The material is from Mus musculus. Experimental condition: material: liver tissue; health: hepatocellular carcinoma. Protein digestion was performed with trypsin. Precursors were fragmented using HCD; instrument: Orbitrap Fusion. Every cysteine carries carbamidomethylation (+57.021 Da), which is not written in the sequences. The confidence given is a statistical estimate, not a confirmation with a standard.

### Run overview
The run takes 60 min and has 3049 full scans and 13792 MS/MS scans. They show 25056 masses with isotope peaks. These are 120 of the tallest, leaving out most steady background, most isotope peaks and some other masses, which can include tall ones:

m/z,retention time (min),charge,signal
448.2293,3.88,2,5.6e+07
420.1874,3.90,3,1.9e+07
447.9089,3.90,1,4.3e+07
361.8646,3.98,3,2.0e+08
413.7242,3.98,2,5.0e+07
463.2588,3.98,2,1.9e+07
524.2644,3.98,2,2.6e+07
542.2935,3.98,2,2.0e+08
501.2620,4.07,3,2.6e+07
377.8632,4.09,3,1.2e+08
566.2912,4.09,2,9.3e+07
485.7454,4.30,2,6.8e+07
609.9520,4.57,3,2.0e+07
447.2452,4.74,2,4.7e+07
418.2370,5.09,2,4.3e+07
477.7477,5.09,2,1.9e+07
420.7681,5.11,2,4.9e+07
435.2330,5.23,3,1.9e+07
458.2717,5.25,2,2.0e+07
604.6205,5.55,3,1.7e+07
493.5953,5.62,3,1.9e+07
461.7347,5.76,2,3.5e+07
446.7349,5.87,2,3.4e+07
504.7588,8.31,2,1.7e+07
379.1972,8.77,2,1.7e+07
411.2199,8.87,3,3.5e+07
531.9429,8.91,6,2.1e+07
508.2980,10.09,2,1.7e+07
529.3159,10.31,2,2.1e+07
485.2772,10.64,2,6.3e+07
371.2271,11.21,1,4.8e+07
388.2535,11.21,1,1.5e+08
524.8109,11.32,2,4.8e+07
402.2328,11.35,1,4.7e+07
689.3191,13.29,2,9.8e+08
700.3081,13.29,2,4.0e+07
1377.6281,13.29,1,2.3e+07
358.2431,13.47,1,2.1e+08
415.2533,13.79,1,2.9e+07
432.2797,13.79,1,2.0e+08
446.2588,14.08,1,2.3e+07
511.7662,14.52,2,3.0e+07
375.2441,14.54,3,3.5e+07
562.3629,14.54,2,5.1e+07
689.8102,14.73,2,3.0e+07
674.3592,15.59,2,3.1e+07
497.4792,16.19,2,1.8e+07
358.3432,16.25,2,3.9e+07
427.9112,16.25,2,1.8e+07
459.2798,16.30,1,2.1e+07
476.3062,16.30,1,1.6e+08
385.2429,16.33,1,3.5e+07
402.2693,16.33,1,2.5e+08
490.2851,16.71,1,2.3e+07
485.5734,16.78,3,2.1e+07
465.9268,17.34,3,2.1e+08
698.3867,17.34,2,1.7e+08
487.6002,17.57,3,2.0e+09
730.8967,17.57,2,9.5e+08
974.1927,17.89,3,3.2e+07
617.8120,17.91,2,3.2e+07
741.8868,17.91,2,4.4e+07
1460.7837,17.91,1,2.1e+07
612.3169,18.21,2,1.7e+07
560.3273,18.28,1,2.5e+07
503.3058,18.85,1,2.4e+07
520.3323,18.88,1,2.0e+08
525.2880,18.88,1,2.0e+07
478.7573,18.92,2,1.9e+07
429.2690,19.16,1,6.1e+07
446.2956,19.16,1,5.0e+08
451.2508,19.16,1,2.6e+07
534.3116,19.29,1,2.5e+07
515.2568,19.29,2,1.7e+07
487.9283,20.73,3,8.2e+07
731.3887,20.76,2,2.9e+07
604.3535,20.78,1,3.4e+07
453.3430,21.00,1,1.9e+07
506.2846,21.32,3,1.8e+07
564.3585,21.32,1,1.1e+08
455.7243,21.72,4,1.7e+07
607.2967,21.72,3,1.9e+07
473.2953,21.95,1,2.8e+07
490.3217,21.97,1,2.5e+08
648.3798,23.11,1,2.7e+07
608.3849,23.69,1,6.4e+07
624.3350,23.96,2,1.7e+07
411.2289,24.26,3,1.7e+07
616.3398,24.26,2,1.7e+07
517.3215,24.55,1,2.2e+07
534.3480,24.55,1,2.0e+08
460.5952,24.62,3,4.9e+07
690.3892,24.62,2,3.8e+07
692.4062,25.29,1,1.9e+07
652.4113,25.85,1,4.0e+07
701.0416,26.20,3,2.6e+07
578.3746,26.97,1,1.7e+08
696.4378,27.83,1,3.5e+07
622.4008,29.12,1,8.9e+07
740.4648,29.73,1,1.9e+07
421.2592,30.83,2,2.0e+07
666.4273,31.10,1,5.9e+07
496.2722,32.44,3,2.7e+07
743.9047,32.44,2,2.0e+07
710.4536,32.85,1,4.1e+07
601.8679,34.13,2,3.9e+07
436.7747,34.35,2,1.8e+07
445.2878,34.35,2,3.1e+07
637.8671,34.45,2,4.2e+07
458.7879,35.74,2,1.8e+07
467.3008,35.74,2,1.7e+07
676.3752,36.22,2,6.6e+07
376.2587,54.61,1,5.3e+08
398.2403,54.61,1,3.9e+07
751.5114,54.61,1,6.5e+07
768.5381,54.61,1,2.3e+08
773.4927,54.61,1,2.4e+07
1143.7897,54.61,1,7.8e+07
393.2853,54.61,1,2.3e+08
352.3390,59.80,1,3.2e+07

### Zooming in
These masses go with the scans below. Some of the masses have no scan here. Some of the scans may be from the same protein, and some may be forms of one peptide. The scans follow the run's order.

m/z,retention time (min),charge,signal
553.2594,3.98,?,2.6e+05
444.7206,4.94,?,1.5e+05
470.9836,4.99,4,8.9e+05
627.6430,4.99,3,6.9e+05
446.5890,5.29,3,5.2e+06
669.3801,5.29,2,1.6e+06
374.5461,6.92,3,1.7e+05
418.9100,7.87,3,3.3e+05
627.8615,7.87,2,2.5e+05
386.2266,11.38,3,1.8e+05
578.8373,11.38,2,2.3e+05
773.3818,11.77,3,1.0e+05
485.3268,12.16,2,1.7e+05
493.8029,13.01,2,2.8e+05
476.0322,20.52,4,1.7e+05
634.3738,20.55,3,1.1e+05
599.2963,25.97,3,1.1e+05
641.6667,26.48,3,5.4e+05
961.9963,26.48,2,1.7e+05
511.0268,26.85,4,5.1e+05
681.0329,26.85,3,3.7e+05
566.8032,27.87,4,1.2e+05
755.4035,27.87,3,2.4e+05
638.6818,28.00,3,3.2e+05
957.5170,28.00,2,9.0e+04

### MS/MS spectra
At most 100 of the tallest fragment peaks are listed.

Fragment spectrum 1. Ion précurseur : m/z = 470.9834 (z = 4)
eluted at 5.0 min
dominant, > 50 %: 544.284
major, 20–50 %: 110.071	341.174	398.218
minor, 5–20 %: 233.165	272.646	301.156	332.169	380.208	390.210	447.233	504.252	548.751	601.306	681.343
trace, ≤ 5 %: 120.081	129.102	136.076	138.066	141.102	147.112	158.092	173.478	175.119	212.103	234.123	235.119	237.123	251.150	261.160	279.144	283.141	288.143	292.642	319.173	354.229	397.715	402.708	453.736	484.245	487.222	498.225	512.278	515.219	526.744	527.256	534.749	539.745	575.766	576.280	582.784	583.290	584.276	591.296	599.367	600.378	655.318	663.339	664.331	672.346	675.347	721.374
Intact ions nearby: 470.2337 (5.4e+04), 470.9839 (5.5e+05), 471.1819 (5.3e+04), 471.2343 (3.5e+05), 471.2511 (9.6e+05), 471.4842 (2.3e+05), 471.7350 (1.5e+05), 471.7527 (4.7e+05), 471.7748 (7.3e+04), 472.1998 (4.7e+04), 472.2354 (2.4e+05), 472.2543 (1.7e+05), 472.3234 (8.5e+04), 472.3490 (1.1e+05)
Hits:
1) K(+114.04)NNIHCNTIAPNAGSR (99%)
Peak annotations: y1+ (175.119), y3+ (319.173), y4+ (390.210), y5+ (504.252), y6+ (601.306), y6++ (301.156), y7+ (672.346), b5+ (721.374), b7++ (498.225), b8++ (548.751), y1-NH3+ (158.092), y5-NH3+ (487.222), y6-H2O+ (583.290), y6-NH3+ (584.276), y6-NH3++ (292.642), y7-NH3+ (655.318), b8-H2O++ (539.745), internal-APN (283.141), imm(H) (110.071)
Probable co-eluting peptide: FLHPGSQR (2+, m/z 471.25): b2+ (261.160), b3+ (398.218), y4+ (447.233), y5+ (544.284), y6+ (681.343)

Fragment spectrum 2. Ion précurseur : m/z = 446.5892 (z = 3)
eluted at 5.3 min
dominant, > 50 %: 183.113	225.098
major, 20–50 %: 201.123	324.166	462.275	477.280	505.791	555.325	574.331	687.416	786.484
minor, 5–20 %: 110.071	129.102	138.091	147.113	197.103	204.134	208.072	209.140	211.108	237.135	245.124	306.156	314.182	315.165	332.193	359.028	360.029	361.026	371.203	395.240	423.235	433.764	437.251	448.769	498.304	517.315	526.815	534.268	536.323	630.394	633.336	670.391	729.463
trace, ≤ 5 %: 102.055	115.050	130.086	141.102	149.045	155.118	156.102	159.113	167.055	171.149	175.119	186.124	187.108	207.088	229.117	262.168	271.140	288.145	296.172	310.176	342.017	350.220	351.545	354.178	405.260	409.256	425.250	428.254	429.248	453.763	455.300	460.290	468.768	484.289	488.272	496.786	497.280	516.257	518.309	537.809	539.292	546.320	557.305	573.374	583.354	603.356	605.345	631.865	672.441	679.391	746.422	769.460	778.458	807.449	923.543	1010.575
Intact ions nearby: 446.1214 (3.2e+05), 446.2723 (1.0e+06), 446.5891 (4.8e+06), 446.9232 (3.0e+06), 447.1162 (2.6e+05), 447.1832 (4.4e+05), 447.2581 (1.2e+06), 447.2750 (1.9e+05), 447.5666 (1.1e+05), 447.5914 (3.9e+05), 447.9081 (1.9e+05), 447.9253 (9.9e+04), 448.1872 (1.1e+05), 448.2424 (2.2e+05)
Hits:
1) EVVSHVIK(+114.04)QGK (99%)
Peak annotations: y1+ (147.113), y2+ (204.134), y3+ (332.193), y4+ (574.331), y5+ (687.416), y6+ (786.484), y7+ (923.543), y7++ (462.275), y8+ (1010.575), y8++ (505.791), y9++ (555.325), b2+ (229.117), y1-H2O+ (129.102), y1-NH3+ (130.086), y2-H2O+ (186.124), y2-NH3+ (187.108), y3-H2O+ (314.182), y3-NH3+ (315.165), y4-NH3+ (557.305), y5-NH3+ (670.391), y6-NH3+ (769.460), y7-NH3++ (453.763), y8-H2O++ (496.786), y8-NH3++ (497.280), y9-H2O++ (546.320), b2-H2O+ (211.108), b3-H2O+ (310.176), b5-H2O+ (534.268), b6-H2O+ (633.336), b7-H2O+ (746.422), a1+ (102.055), a2+ (201.123), internal-SH-CO (197.103), internal-SH-H2O (207.088), internal-HV-CO (209.140), internal-SH (225.098), internal-HV (237.135), internal-VSH-H2O (306.156), internal-VSH (324.166), internal-HVI (350.220), internal-K(+114.04)Q (371.203), internal-VVSH (423.235), internal-SHVI (437.251), internal-VIK(+114.04) (455.300), internal-IK(+114.04)Q (484.289), internal-VIK(+114.04)Q (583.354), imm(H) (110.071)

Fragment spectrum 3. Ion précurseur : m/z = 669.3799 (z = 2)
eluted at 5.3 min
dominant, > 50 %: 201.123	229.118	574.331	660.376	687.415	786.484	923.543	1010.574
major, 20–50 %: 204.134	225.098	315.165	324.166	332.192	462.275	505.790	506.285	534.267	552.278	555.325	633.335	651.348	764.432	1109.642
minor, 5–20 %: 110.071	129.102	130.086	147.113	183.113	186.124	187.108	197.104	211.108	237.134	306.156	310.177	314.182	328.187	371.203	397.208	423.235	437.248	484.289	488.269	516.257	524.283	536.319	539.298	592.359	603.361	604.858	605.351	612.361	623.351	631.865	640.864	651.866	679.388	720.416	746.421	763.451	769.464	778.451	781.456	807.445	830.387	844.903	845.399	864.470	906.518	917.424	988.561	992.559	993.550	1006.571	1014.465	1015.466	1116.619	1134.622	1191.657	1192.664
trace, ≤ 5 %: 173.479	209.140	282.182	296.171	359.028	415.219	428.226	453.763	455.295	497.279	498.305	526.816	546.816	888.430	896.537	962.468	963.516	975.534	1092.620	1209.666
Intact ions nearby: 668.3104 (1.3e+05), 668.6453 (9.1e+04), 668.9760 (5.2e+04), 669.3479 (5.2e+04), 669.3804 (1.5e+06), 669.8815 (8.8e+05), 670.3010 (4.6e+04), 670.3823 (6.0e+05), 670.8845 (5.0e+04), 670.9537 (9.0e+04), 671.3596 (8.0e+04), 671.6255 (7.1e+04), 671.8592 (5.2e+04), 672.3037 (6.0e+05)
The same neutral mass as scan 2, in a different charge state and at about the same time. Recurring here: that scan's y4+, y5+, y6+, y7+, y7++, y8+, y8++ and y9++.
Hits:
1) EVVSHVIK(+114.04)QGK (99%)
Peak annotations: y1+ (147.113), y2+ (204.134), y3+ (332.192), y4+ (574.331), y5+ (687.415), y6+ (786.484), y7+ (923.543), y7++ (462.275), y8+ (1010.574), y8++ (505.790), y9+ (1109.642), y9++ (555.325), y10++ (604.858), b2+ (229.118), b3+ (328.187), b4+ (415.219), b5+ (552.278), b6+ (651.348), b7+ (764.432), b8+ (1006.571), b9+ (1134.622), b10+ (1191.657), y1-H2O+ (129.102), y1-NH3+ (130.086), y2-H2O+ (186.124), y2-NH3+ (187.108), y3-H2O+ (314.182), y3-NH3+ (315.165), y6-NH3+ (769.464), y7-NH3+ (906.518), y7-NH3++ (453.763), y8-H2O+ (992.559), y8-NH3+ (993.550), y8-NH3++ (497.279), y9-NH3+ (1092.620), y9-NH3++ (546.816), b2-H2O+ (211.108), b3-H2O+ (310.177), b4-H2O+ (397.208), b5-H2O+ (534.267), b6-H2O+ (633.335), b7-H2O+ (746.421), b8-H2O+ (988.561), b9-H2O+ (1116.619), a2+ (201.123), a5+ (524.283), a6+ (623.351), precursor-H2O++ (660.376), internal-SH-CO (197.104), internal-HV-CO (209.140), internal-SH (225.098), internal-HV (237.134), internal-VSH-H2O (306.156), internal-VSH (324.166), internal-K(+114.04)Q (371.203), internal-VVSH (423.235), internal-K(+114.04)QG (428.226), internal-SHVI (437.248), internal-VIK(+114.04) (455.295), internal-IK(+114.04)Q (484.289), internal-HVIK(+114.04) (592.359), imm(H) (110.071), b10+ 13C (1192.664)

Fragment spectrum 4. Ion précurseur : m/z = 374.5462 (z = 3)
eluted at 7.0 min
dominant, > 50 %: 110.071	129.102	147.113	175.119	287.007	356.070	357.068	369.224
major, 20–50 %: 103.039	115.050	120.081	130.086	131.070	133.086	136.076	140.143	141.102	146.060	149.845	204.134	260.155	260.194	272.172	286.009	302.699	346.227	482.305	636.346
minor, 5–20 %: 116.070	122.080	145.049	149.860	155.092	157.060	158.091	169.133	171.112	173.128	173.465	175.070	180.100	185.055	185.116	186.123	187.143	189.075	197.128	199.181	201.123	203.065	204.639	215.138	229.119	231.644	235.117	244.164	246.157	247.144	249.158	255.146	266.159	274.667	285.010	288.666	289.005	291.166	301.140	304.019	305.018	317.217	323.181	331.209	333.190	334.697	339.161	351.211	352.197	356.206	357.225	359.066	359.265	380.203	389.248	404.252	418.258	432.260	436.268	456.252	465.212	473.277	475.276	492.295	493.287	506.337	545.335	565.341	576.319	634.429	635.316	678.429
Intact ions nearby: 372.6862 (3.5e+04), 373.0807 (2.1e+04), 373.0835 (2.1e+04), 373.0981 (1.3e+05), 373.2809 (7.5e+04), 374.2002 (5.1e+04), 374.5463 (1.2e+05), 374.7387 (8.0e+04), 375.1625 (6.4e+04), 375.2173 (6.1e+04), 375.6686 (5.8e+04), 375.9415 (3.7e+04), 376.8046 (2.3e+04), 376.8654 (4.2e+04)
Hits:
1) HK(+114.04)IM(+15.99)LPPR (99%)
Peak annotations: y1+ (175.119), y2+ (272.172), y3+ (369.224), y3++ (185.116), y4+ (482.305), b2+ (380.203), b3+ (493.287), b3++ (247.144), y1-NH3+ (158.091), y2-NH3+ (255.146), y3-H2O+ (351.211), y3-NH3+ (352.197), y5-CH4SO+ (565.341), y6-CH4SO+ (678.429), b3-H2O+ (475.276), imm(H) (110.071)

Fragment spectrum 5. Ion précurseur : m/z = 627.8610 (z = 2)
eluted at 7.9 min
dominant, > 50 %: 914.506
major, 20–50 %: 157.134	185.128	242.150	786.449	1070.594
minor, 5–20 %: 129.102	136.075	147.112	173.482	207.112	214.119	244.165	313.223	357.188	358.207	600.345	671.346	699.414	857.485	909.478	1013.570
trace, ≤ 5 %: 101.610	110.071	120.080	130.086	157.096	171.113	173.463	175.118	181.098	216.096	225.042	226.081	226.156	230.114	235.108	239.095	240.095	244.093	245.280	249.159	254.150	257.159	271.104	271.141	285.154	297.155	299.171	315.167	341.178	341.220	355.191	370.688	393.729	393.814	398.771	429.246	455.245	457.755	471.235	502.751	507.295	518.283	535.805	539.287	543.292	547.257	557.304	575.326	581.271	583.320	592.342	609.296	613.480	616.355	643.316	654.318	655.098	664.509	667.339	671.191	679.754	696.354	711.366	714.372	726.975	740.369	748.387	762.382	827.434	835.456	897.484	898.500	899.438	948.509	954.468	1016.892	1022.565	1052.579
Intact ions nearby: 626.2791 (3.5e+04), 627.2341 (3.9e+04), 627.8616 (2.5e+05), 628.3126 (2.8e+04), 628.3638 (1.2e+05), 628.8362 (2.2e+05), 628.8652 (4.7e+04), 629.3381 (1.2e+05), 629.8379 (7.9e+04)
Hits:
1) ALGVGASVK(+114.04)NPK (99%)
Peak annotations: y1+ (147.112), y2+ (244.165), y3+ (358.207), y4+ (600.345), y5+ (699.414), y6+ (786.449), y6++ (393.729), y7+ (857.485), y7++ (429.246), y8+ (914.506), y8++ (457.755), y9+ (1013.570), y9++ (507.295), y10+ (1070.594), y10++ (535.805), y11++ (592.342), b2+ (185.128), b3+ (242.150), b4+ (341.220), y1-H2O+ (129.102), y1-NH3+ (130.086), y2-H2O+ (226.156), y3-NH3+ (341.178), y4-NH3+ (583.320), y8-NH3+ (897.484), y10-H2O+ (1052.579), a2+ (157.134), a4+ (313.223), internal-GV (157.096), internal-LG (171.113), internal-GVG (214.119), internal-GAS (216.096), internal-GVGA (285.154), internal-VGAS (315.167), internal-K(+114.04)N (357.188)

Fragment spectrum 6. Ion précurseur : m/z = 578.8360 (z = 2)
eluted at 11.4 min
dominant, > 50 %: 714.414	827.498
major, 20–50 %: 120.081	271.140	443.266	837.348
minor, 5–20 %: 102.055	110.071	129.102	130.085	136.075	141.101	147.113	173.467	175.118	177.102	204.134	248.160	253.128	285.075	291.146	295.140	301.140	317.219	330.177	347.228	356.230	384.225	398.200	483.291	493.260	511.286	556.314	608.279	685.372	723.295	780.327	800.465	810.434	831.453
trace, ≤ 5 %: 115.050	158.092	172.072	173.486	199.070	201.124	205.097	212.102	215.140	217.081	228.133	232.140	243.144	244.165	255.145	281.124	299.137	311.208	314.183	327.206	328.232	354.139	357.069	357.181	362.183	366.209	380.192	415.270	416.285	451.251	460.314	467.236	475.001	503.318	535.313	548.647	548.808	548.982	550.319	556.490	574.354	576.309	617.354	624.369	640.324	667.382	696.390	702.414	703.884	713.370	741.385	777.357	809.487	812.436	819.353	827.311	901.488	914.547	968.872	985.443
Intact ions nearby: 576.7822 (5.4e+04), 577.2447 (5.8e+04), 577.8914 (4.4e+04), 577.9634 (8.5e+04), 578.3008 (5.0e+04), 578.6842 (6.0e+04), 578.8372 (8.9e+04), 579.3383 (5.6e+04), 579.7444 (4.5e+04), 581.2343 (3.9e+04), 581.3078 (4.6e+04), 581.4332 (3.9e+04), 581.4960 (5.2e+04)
Hits:
1) SK(+114.04)LPNSVLGK (99%)
Peak annotations: y1+ (147.113), y2+ (204.134), y3+ (317.219), y4+ (416.285), y5+ (503.318), y6+ (617.354), y7+ (714.414), y8+ (827.498), b2+ (330.177), b3+ (443.266), b6+ (741.385), y1-H2O+ (129.102), y1-NH3+ (130.085), y8-H2O+ (809.487), a3+ (415.270), internal-PNS-H2O (281.124), internal-PNS (299.137), internal-PNSV (398.200), internal-PNSVL (511.286)

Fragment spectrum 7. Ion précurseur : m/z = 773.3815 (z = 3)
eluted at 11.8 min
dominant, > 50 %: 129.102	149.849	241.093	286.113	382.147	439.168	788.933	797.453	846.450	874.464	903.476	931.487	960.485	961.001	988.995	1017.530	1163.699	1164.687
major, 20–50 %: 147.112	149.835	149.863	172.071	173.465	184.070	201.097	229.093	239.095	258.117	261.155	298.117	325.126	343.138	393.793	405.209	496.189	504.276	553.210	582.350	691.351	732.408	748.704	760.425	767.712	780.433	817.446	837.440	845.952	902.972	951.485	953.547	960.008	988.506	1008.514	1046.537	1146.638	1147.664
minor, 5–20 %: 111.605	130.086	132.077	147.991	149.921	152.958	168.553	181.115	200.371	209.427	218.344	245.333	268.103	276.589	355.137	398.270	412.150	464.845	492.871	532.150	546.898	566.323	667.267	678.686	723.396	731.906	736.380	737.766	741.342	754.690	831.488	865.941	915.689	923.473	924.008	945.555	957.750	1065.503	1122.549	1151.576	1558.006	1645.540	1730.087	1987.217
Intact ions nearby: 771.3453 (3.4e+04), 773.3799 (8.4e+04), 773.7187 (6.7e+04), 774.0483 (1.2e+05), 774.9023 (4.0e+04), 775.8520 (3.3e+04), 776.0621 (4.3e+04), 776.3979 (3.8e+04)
Hits:
1) GGGGGGGGGGGGGGGGGGQPLRPPVVGSNK (99%)
Peak annotations: y1+ (147.112), y2+ (261.155), y4+ (405.209), y5+ (504.276), y8+ (797.453), y9+ (953.547), y11+ (1163.699), y11++ (582.350), y15++ (731.906), y16++ (760.425), y17++ (788.933), y18++ (817.446), y19++ (845.952), y20++ (874.464), y21++ (902.972), y22++ (931.487), y23++ (960.008), y24++ (988.506), b3+ (172.071), b4+ (229.093), b5+ (286.113), b6+ (343.138), y1-H2O+ (129.102), y1-NH3+ (130.086), y8-NH3+ (780.433), y15-NH3++ (723.396), y19-NH3++ (837.440), y20-NH3++ (865.941), y23-NH3++ (951.485), y25-NH3++ (1008.514), y29-NH3++ (1122.549), b5-H2O+ (268.103), b6-H2O+ (325.126), b7-H2O+ (382.147), b8-H2O+ (439.168), b9-H2O+ (496.189), b10-H2O+ (553.210), b12-H2O+ (667.267), a4+ (201.097), precursor-NH3+++ (767.712), y15++ 13C (732.408), y19++ 13C (846.450), y21++ 13C (903.476)

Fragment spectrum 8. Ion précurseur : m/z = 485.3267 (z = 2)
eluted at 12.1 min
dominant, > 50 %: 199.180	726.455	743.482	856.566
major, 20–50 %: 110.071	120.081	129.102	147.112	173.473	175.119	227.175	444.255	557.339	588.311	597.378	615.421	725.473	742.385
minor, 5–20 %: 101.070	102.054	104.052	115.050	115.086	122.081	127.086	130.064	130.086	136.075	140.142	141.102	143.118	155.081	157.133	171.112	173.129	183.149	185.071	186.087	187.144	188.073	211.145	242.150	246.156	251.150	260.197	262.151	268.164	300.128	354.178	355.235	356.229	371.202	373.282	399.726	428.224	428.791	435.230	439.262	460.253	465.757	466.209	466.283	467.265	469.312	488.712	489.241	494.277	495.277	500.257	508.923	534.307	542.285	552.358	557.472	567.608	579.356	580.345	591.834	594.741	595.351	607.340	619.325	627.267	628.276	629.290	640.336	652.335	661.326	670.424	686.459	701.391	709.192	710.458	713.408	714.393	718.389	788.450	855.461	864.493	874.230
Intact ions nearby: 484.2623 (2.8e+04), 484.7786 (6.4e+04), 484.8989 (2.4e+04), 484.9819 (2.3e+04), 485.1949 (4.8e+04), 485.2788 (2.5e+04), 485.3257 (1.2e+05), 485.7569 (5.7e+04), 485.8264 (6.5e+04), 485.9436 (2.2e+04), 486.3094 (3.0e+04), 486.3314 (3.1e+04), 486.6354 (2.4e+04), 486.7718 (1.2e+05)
Hits:
1) ILQK(+114.04)LIK (35%)
2) LLQK(+114.04)LLK (30%)
3) ILQK(+114.04)LLK (30%)
The I/L forms fit the peaks equally well.
Peak annotations (best match): y1+ (147.112), y2+ (260.197), y3+ (373.282), y4+ (615.421), y5+ (743.482), y6+ (856.566), y6++ (428.791), b2+ (227.175), b3+ (355.235), b4+ (597.378), b5+ (710.458), y1-H2O+ (129.102), y1-NH3+ (130.086), y5-NH3+ (726.455), b4-H2O+ (579.356), b4-NH3+ (580.345), a2+ (199.180), internal-LQ (242.150), internal-K(+114.04)L (356.229), internal-QK(+114.04) (371.202), internal-K(+114.04)LI (469.312), imm(Q) (101.070)

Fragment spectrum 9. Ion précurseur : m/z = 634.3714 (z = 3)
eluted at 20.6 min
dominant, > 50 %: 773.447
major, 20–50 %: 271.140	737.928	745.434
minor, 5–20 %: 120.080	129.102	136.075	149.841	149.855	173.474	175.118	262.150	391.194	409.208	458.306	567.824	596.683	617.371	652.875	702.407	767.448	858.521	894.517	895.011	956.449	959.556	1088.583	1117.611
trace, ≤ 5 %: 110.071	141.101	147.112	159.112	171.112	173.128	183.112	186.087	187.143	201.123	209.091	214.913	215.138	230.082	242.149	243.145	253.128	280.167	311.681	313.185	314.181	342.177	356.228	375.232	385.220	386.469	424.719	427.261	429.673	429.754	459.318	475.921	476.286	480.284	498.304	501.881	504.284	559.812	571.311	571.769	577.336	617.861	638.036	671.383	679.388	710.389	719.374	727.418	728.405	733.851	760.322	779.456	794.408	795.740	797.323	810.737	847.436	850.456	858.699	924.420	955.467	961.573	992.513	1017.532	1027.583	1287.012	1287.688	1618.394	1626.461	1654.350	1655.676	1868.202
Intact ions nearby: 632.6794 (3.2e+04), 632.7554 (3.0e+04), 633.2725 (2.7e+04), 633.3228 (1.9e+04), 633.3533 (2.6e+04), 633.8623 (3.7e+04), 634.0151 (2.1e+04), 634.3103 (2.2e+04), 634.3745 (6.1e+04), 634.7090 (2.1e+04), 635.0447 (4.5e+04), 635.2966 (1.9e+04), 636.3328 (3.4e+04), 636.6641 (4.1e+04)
Hits:
1) LK(+114.04)AAVAVPNRPPDAVLR (99%)
Peak annotations: y1+ (175.118), y4+ (458.306), y7+ (767.448), y10++ (567.824), y12++ (652.875), y13++ (702.407), y14++ (737.928), y15++ (773.447), y16++ (894.517), y16+++ (596.683), b2+ (356.228), b3+ (427.261), b4+ (498.304), y10-NH3+ (1117.611), b4-H2O+ (480.284), b7-H2O++ (375.232), internal-AAV (242.149), internal-AAVA (313.185), internal-K(+114.04)AA (385.220), y16++ 13C (895.011)

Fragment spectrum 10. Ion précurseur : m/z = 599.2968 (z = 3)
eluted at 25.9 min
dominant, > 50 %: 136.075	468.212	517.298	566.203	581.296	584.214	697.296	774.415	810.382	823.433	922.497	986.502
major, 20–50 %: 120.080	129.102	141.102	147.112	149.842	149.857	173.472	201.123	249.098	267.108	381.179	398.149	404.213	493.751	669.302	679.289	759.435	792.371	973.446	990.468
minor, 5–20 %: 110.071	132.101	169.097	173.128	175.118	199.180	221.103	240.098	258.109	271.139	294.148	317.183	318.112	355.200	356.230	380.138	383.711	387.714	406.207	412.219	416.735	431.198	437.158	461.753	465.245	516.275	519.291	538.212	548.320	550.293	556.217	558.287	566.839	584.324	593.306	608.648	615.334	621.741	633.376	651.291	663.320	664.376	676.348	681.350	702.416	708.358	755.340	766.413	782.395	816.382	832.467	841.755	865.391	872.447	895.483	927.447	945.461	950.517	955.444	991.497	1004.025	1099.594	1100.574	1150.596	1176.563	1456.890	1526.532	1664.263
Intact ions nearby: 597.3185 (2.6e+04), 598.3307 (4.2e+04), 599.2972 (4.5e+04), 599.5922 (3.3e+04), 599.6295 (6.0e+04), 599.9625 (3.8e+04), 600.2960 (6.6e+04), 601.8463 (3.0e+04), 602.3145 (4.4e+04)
Hits:
1) EHMGEILYK(+114.04)LSSM(+15.99)K (99%)
Peak annotations: y1+ (147.112), y2+ (294.148), y3+ (381.179), y4+ (468.212), y5+ (581.296), y6+ (823.433), y6++ (412.219), y7+ (986.502), y7++ (493.751), y8++ (550.293), b2+ (267.108), b3+ (398.149), b5+ (584.214), b6+ (697.296), b7+ (810.382), b8+ (973.446), b11++ (708.358), y1-H2O+ (129.102), y3-CH4SO+ (317.183), y4-CH4SO+ (404.213), y5-CH4SO+ (517.298), y6-CH4SO+ (759.435), y7-CH4SO+ (922.497), y7-CH4SO++ (461.753), b2-H2O+ (249.098), b3-H2O+ (380.138), b4-H2O+ (437.158), b5-H2O+ (566.203), b6-H2O+ (679.289), b7-H2O+ (792.371), b13-H2O++ (816.382), a5+ (556.217), a6+ (669.302), internal-LS-CO (173.128), internal-LS (201.123), internal-MGE (318.112), internal-K(+114.04)L (356.230), internal-YK(+114.04) (406.207), internal-MGEI (431.198), internal-LYK(+114.04) (519.291), imm(H) (110.071), imm(Y) (136.075)

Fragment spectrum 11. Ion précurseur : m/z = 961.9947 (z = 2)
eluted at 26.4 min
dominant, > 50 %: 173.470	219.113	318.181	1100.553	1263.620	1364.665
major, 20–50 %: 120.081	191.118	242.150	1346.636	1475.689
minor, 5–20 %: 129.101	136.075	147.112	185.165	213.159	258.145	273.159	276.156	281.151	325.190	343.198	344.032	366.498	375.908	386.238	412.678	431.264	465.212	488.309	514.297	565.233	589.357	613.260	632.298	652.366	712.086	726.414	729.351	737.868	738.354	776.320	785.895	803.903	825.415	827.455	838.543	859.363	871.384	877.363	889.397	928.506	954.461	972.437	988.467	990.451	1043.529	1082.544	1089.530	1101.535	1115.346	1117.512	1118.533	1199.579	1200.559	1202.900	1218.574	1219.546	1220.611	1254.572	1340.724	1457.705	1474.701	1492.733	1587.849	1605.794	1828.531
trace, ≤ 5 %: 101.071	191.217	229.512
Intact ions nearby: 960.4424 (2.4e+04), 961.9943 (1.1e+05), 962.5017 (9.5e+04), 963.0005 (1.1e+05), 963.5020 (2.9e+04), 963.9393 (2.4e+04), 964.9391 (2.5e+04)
Hits:
1) FAVLQTYGDTTHTLVEK (99%)
Peak annotations: y1+ (147.112), y2+ (276.156), y4+ (488.309), y5+ (589.357), y6+ (726.414), y7+ (827.455), y8+ (928.506), y9+ (1043.529), y10+ (1100.553), y11+ (1263.620), y12+ (1364.665), y13+ (1492.733), y14+ (1605.794), b2+ (219.113), b3+ (318.181), b4+ (431.264), y1-H2O+ (129.101), y2-H2O+ (258.145), y10-H2O+ (1082.544), y12-H2O+ (1346.636), y13-H2O+ (1474.701), y13-NH3+ (1475.689), y13-H2O++ (737.868), y13-NH3++ (738.354), a2+ (191.118), internal-VL-CO (185.165), internal-VL (213.159), internal-LQ (242.150), internal-LQT (343.198), imm(Q) (101.071), imm(F) (120.081), imm(Y) (136.075)

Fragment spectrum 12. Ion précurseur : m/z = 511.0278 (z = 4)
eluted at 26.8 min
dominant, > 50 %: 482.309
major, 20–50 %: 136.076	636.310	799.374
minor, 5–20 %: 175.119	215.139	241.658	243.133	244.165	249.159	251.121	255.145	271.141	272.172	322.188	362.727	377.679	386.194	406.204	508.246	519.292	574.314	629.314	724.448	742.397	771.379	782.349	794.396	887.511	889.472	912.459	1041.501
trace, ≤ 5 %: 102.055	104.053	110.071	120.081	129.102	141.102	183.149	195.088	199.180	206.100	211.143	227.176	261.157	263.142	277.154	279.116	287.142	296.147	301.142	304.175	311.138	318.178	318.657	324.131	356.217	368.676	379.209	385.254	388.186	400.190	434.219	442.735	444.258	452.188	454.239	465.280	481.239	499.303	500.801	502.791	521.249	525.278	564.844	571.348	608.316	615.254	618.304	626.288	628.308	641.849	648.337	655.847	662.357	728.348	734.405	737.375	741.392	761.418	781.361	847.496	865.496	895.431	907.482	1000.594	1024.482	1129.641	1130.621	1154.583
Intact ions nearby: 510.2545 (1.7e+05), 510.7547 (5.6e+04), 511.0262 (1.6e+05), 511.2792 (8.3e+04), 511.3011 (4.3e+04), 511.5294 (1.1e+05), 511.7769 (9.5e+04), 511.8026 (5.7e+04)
Hits:
1) ALHGEQYLELYK(+114.04)PLPR (99%)
Peak annotations: y1+ (175.119), y2+ (272.172), y3+ (385.254), y4+ (482.309), y4++ (241.658), y5+ (724.448), y5++ (362.727), y6+ (887.511), y6++ (444.258), y7+ (1000.594), y7++ (500.801), y8+ (1129.641), b3+ (322.188), b4+ (379.209), b5+ (508.246), b6+ (636.310), b6++ (318.657), b7+ (799.374), b7++ (400.190), b8+ (912.459), b9+ (1041.501), b9++ (521.249), b10+ (1154.583), y2-NH3+ (255.145), y4-NH3+ (465.280), b3-H2O+ (304.175), b6-H2O+ (618.304), b7-H2O+ (781.361), b7-NH3+ (782.349), b8-NH3+ (895.431), b9-NH3+ (1024.482), a6+ (608.316), a7+ (771.379), internal-PL-CO (183.149), internal-HG (195.088), internal-PL (211.143), internal-LE-CO (215.139), internal-LE (243.133), internal-YL-CO (249.159), internal-YL (277.154), internal-HGE (324.131), internal-LEL (356.217), internal-HGEQ (452.188), internal-LYK(+114.04) (519.292), internal-ELYK(+114.04) (648.337), imm(E) (102.055), imm(H) (110.071), imm(Y) (136.076)

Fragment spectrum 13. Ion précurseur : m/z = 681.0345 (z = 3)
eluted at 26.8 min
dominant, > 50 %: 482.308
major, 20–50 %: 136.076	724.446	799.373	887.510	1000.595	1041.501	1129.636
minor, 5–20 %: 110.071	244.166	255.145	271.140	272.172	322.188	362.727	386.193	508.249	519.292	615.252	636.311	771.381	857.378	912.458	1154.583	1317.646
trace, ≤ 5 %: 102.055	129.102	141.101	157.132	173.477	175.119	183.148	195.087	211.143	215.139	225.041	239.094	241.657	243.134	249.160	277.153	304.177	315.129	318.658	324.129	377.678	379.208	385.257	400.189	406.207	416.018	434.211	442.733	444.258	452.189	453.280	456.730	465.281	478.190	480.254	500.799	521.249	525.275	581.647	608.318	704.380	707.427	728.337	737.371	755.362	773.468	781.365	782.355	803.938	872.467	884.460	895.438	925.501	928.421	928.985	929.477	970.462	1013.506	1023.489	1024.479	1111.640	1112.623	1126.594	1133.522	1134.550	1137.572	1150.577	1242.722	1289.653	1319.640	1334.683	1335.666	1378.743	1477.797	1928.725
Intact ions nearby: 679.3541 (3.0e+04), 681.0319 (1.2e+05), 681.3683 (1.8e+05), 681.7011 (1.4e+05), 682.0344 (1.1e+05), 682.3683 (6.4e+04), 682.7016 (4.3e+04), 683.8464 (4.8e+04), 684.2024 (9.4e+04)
The same neutral mass as scan 12, in a different charge state and at about the same time. Recurring here: that scan's y4++, y5+, y5++, y6+, y6++, y7+, y7++ and y8+.
Hits:
1) ALHGEQYLELYK(+114.04)PLPR (99%)
Peak annotations: y1+ (175.119), y2+ (272.172), y3+ (385.257), y4+ (482.308), y4++ (241.657), y5+ (724.446), y5++ (362.727), y6+ (887.510), y6++ (444.258), y7+ (1000.595), y7++ (500.799), y8+ (1129.636), y9+ (1242.722), y14++ (928.985), b3+ (322.188), b4+ (379.208), b5+ (508.249), b6+ (636.311), b6++ (318.658), b7+ (799.373), b7++ (400.189), b8+ (912.458), b8++ (456.730), b9+ (1041.501), b9++ (521.249), b10+ (1154.583), b11+ (1317.646), y2-NH3+ (255.145), y4-NH3+ (465.281), y5-NH3+ (707.427), b3-H2O+ (304.177), b7-H2O+ (781.365), b8-NH3+ (895.438), b9-H2O+ (1023.489), b9-NH3+ (1024.479), a2+ (157.132), a5+ (480.254), a6+ (608.318), a7+ (771.381), a8+ (884.460), a9+ (1013.506), a10+ (1126.594), a11+ (1289.653), internal-PL-CO (183.148), internal-HG (195.087), internal-PL (211.143), internal-LE-CO (215.139), internal-LE (243.134), internal-YL-CO (249.160), internal-YL (277.153), internal-GEQ (315.129), internal-HGE (324.129), internal-YK(+114.04) (406.207), internal-HGEQ (452.189), internal-K(+114.04)PL (453.280), internal-GEQY (478.190), internal-LYK(+114.04) (519.292), imm(E) (102.055), imm(H) (110.071), imm(Y) (136.076)

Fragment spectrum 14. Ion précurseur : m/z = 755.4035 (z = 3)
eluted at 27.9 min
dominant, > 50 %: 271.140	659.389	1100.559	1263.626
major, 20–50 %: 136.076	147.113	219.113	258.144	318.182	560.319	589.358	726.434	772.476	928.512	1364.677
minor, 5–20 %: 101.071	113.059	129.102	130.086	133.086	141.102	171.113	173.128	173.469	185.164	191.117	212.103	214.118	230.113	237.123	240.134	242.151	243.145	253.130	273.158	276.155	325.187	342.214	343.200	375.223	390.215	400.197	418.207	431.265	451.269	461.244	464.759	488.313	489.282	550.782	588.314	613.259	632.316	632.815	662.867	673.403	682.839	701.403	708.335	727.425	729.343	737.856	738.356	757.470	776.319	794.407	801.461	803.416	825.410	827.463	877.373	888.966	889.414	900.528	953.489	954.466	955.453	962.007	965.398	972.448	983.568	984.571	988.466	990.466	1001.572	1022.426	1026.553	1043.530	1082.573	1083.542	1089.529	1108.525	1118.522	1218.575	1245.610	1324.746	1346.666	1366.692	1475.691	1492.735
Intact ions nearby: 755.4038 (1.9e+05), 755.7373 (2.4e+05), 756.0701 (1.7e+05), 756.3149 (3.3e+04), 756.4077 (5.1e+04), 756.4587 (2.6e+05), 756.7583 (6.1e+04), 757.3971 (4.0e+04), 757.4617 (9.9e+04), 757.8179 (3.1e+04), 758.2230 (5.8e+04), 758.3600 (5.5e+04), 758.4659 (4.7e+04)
Against scan 11, this peptide measures about 341.21 Da heavier. The peaks in common include scan 11's y5+, y7+, y8+, y9+, y10+, y11+, y12+ and y13+. Shifted by that mass: scan 11's b2+ to 560.319 (b4+ here), b3+ to 659.389 (b5+ here), b4+ to 772.476 (b6+ here).
Hits:
1) VK(+114.04)FAVLQTYGDTTHTLVEK (99%)
Peak annotations: y1+ (147.113), y2+ (276.155), y3+ (375.223), y4+ (488.313), y5+ (589.358), y7+ (827.463), y8+ (928.512), y8++ (464.759), y9+ (1043.530), y10+ (1100.559), y10++ (550.782), y11+ (1263.626), y11++ (632.316), y12+ (1364.677), y12++ (682.839), y13+ (1492.735), y14++ (803.416), y17++ (962.007), b2+ (342.214), b3+ (489.282), b4+ (560.319), b5+ (659.389), b6+ (772.476), b7+ (900.528), b8+ (1001.572), b15++ (888.966), y1-H2O+ (129.102), y1-NH3+ (130.086), y2-H2O+ (258.144), y10-NH3+ (1083.542), y11-H2O+ (1245.610), y12-H2O+ (1346.666), y13-NH3+ (1475.691), y13-H2O++ (737.856), y13-NH3++ (738.356), y14-H2O++ (794.407), y17-NH3++ (953.489), b2-NH3+ (325.187), b8-H2O+ (983.568), internal-AV (171.113), internal-FA-CO (191.117), internal-QT-H2O (212.103), internal-FA (219.113), internal-QT (230.113), internal-LQ (242.151), internal-FAV (318.182), internal-LQT (343.200), internal-K(+114.04)F (390.215), internal-FAVL (431.265), internal-HTLV (451.269), imm(Q) (101.071), imm(Y) (136.076), y11++ 13C (632.815), b8-H2O+ 13C (984.571)

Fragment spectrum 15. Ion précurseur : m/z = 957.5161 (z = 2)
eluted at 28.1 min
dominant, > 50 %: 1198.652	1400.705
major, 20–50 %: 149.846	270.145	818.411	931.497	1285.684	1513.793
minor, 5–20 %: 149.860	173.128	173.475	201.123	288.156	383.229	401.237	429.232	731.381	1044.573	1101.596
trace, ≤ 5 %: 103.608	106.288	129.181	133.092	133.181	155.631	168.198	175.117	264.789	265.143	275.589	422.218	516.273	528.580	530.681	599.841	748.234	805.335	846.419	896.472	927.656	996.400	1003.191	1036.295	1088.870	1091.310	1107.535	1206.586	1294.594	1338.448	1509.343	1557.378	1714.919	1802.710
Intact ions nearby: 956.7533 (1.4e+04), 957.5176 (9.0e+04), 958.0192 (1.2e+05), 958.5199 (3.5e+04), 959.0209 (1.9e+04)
Hits:
1) SISIIDSPGILSGEK(+114.04)QR (99%)
Peak annotations: y1+ (175.117), y5+ (731.381), y6+ (818.411), y7+ (931.497), y8+ (1044.573), y9+ (1101.596), y10+ (1198.652), y10++ (599.841), y11+ (1285.684), y12+ (1400.705), y13+ (1513.793), b2+ (201.123), b3+ (288.156), b4+ (401.237), b3-H2O+ (270.145), b4-H2O+ (383.229), a2+ (173.128), internal-SIID (429.232)

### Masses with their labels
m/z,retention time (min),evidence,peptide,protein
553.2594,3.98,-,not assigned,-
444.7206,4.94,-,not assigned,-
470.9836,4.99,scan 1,K(+114.04)NNIHCNTIAPNAGSR,Hsd17b4
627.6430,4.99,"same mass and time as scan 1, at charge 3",K(+114.04)NNIHCNTIAPNAGSR,Hsd17b4
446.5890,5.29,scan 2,EVVSHVIK(+114.04)QGK,Hpd
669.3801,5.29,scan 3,EVVSHVIK(+114.04)QGK,Hpd
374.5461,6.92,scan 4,HK(+114.04)IM(+15.99)LPPR,Atp6v1a
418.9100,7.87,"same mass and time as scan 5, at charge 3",ALGVGASVK(+114.04)NPK,Hsd17b4
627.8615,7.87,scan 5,ALGVGASVK(+114.04)NPK,Hsd17b4
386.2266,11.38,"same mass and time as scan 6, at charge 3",SK(+114.04)LPNSVLGK,Ehd4 (or a close relative)
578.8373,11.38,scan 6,SK(+114.04)LPNSVLGK,Ehd4 (or a close relative)
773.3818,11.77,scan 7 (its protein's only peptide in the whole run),GGGGGGGGGGGGGGGGGGQPLRPPVVGSNK,Was (rests on one peptide)
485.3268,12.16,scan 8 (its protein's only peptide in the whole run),ILQK(+114.04)LIK (I or L uncertain),Ubr4 (or a close relative) (rests on one peptide)
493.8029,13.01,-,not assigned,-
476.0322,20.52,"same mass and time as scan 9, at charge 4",LK(+114.04)AAVAVPNRPPDAVLR,Hsd17b4
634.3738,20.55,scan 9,LK(+114.04)AAVAVPNRPPDAVLR,Hsd17b4
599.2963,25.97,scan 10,EHMGEILYK(+114.04)LSSM(+15.99)K,Atp6v1a
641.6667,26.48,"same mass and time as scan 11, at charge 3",FAVLQTYGDTTHTLVEK,Hpd
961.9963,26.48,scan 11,FAVLQTYGDTTHTLVEK,Hpd
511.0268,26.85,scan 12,ALHGEQYLELYK(+114.04)PLPR,Hsd17b4
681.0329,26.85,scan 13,ALHGEQYLELYK(+114.04)PLPR,Hsd17b4
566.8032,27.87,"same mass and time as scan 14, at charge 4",VK(+114.04)FAVLQTYGDTTHTLVEK,Hpd
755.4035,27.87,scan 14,VK(+114.04)FAVLQTYGDTTHTLVEK,Hpd
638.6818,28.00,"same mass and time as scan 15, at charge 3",SISIIDSPGILSGEK(+114.04)QR,Ehd4
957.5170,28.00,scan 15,SISIIDSPGILSGEK(+114.04)QR,Ehd4

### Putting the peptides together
- Scans 1, 5, 9, 12 and 13: 4 peptides of Peroxisomal multifunctional enzyme type 2 (Hsd17b4, P51660). These scans cover residues 184-199, 347-358, 403-418 and 477-493 of its 735 residues.
- Scans 2, 3, 11 and 14: 3 peptides of 4-hydroxyphenylpyruvate dioxygenase (Hpd, P49429). These scans cover residues 56-66 and 131-149 of its 393 residues.
- Scans 4 and 10: 2 peptides of V-type proton ATPase catalytic subunit A (Atp6v1a, P50516). These scans cover residues 164-171 and 572-585 of its 617 residues.
- Scans 6 and 15: 2 peptides of EH domain-containing protein 4 (Ehd4, Q9EQP2). These scans cover residues 151-167 and 477-486 of its 541 residues. 1 of the peptides could also come from a close relative.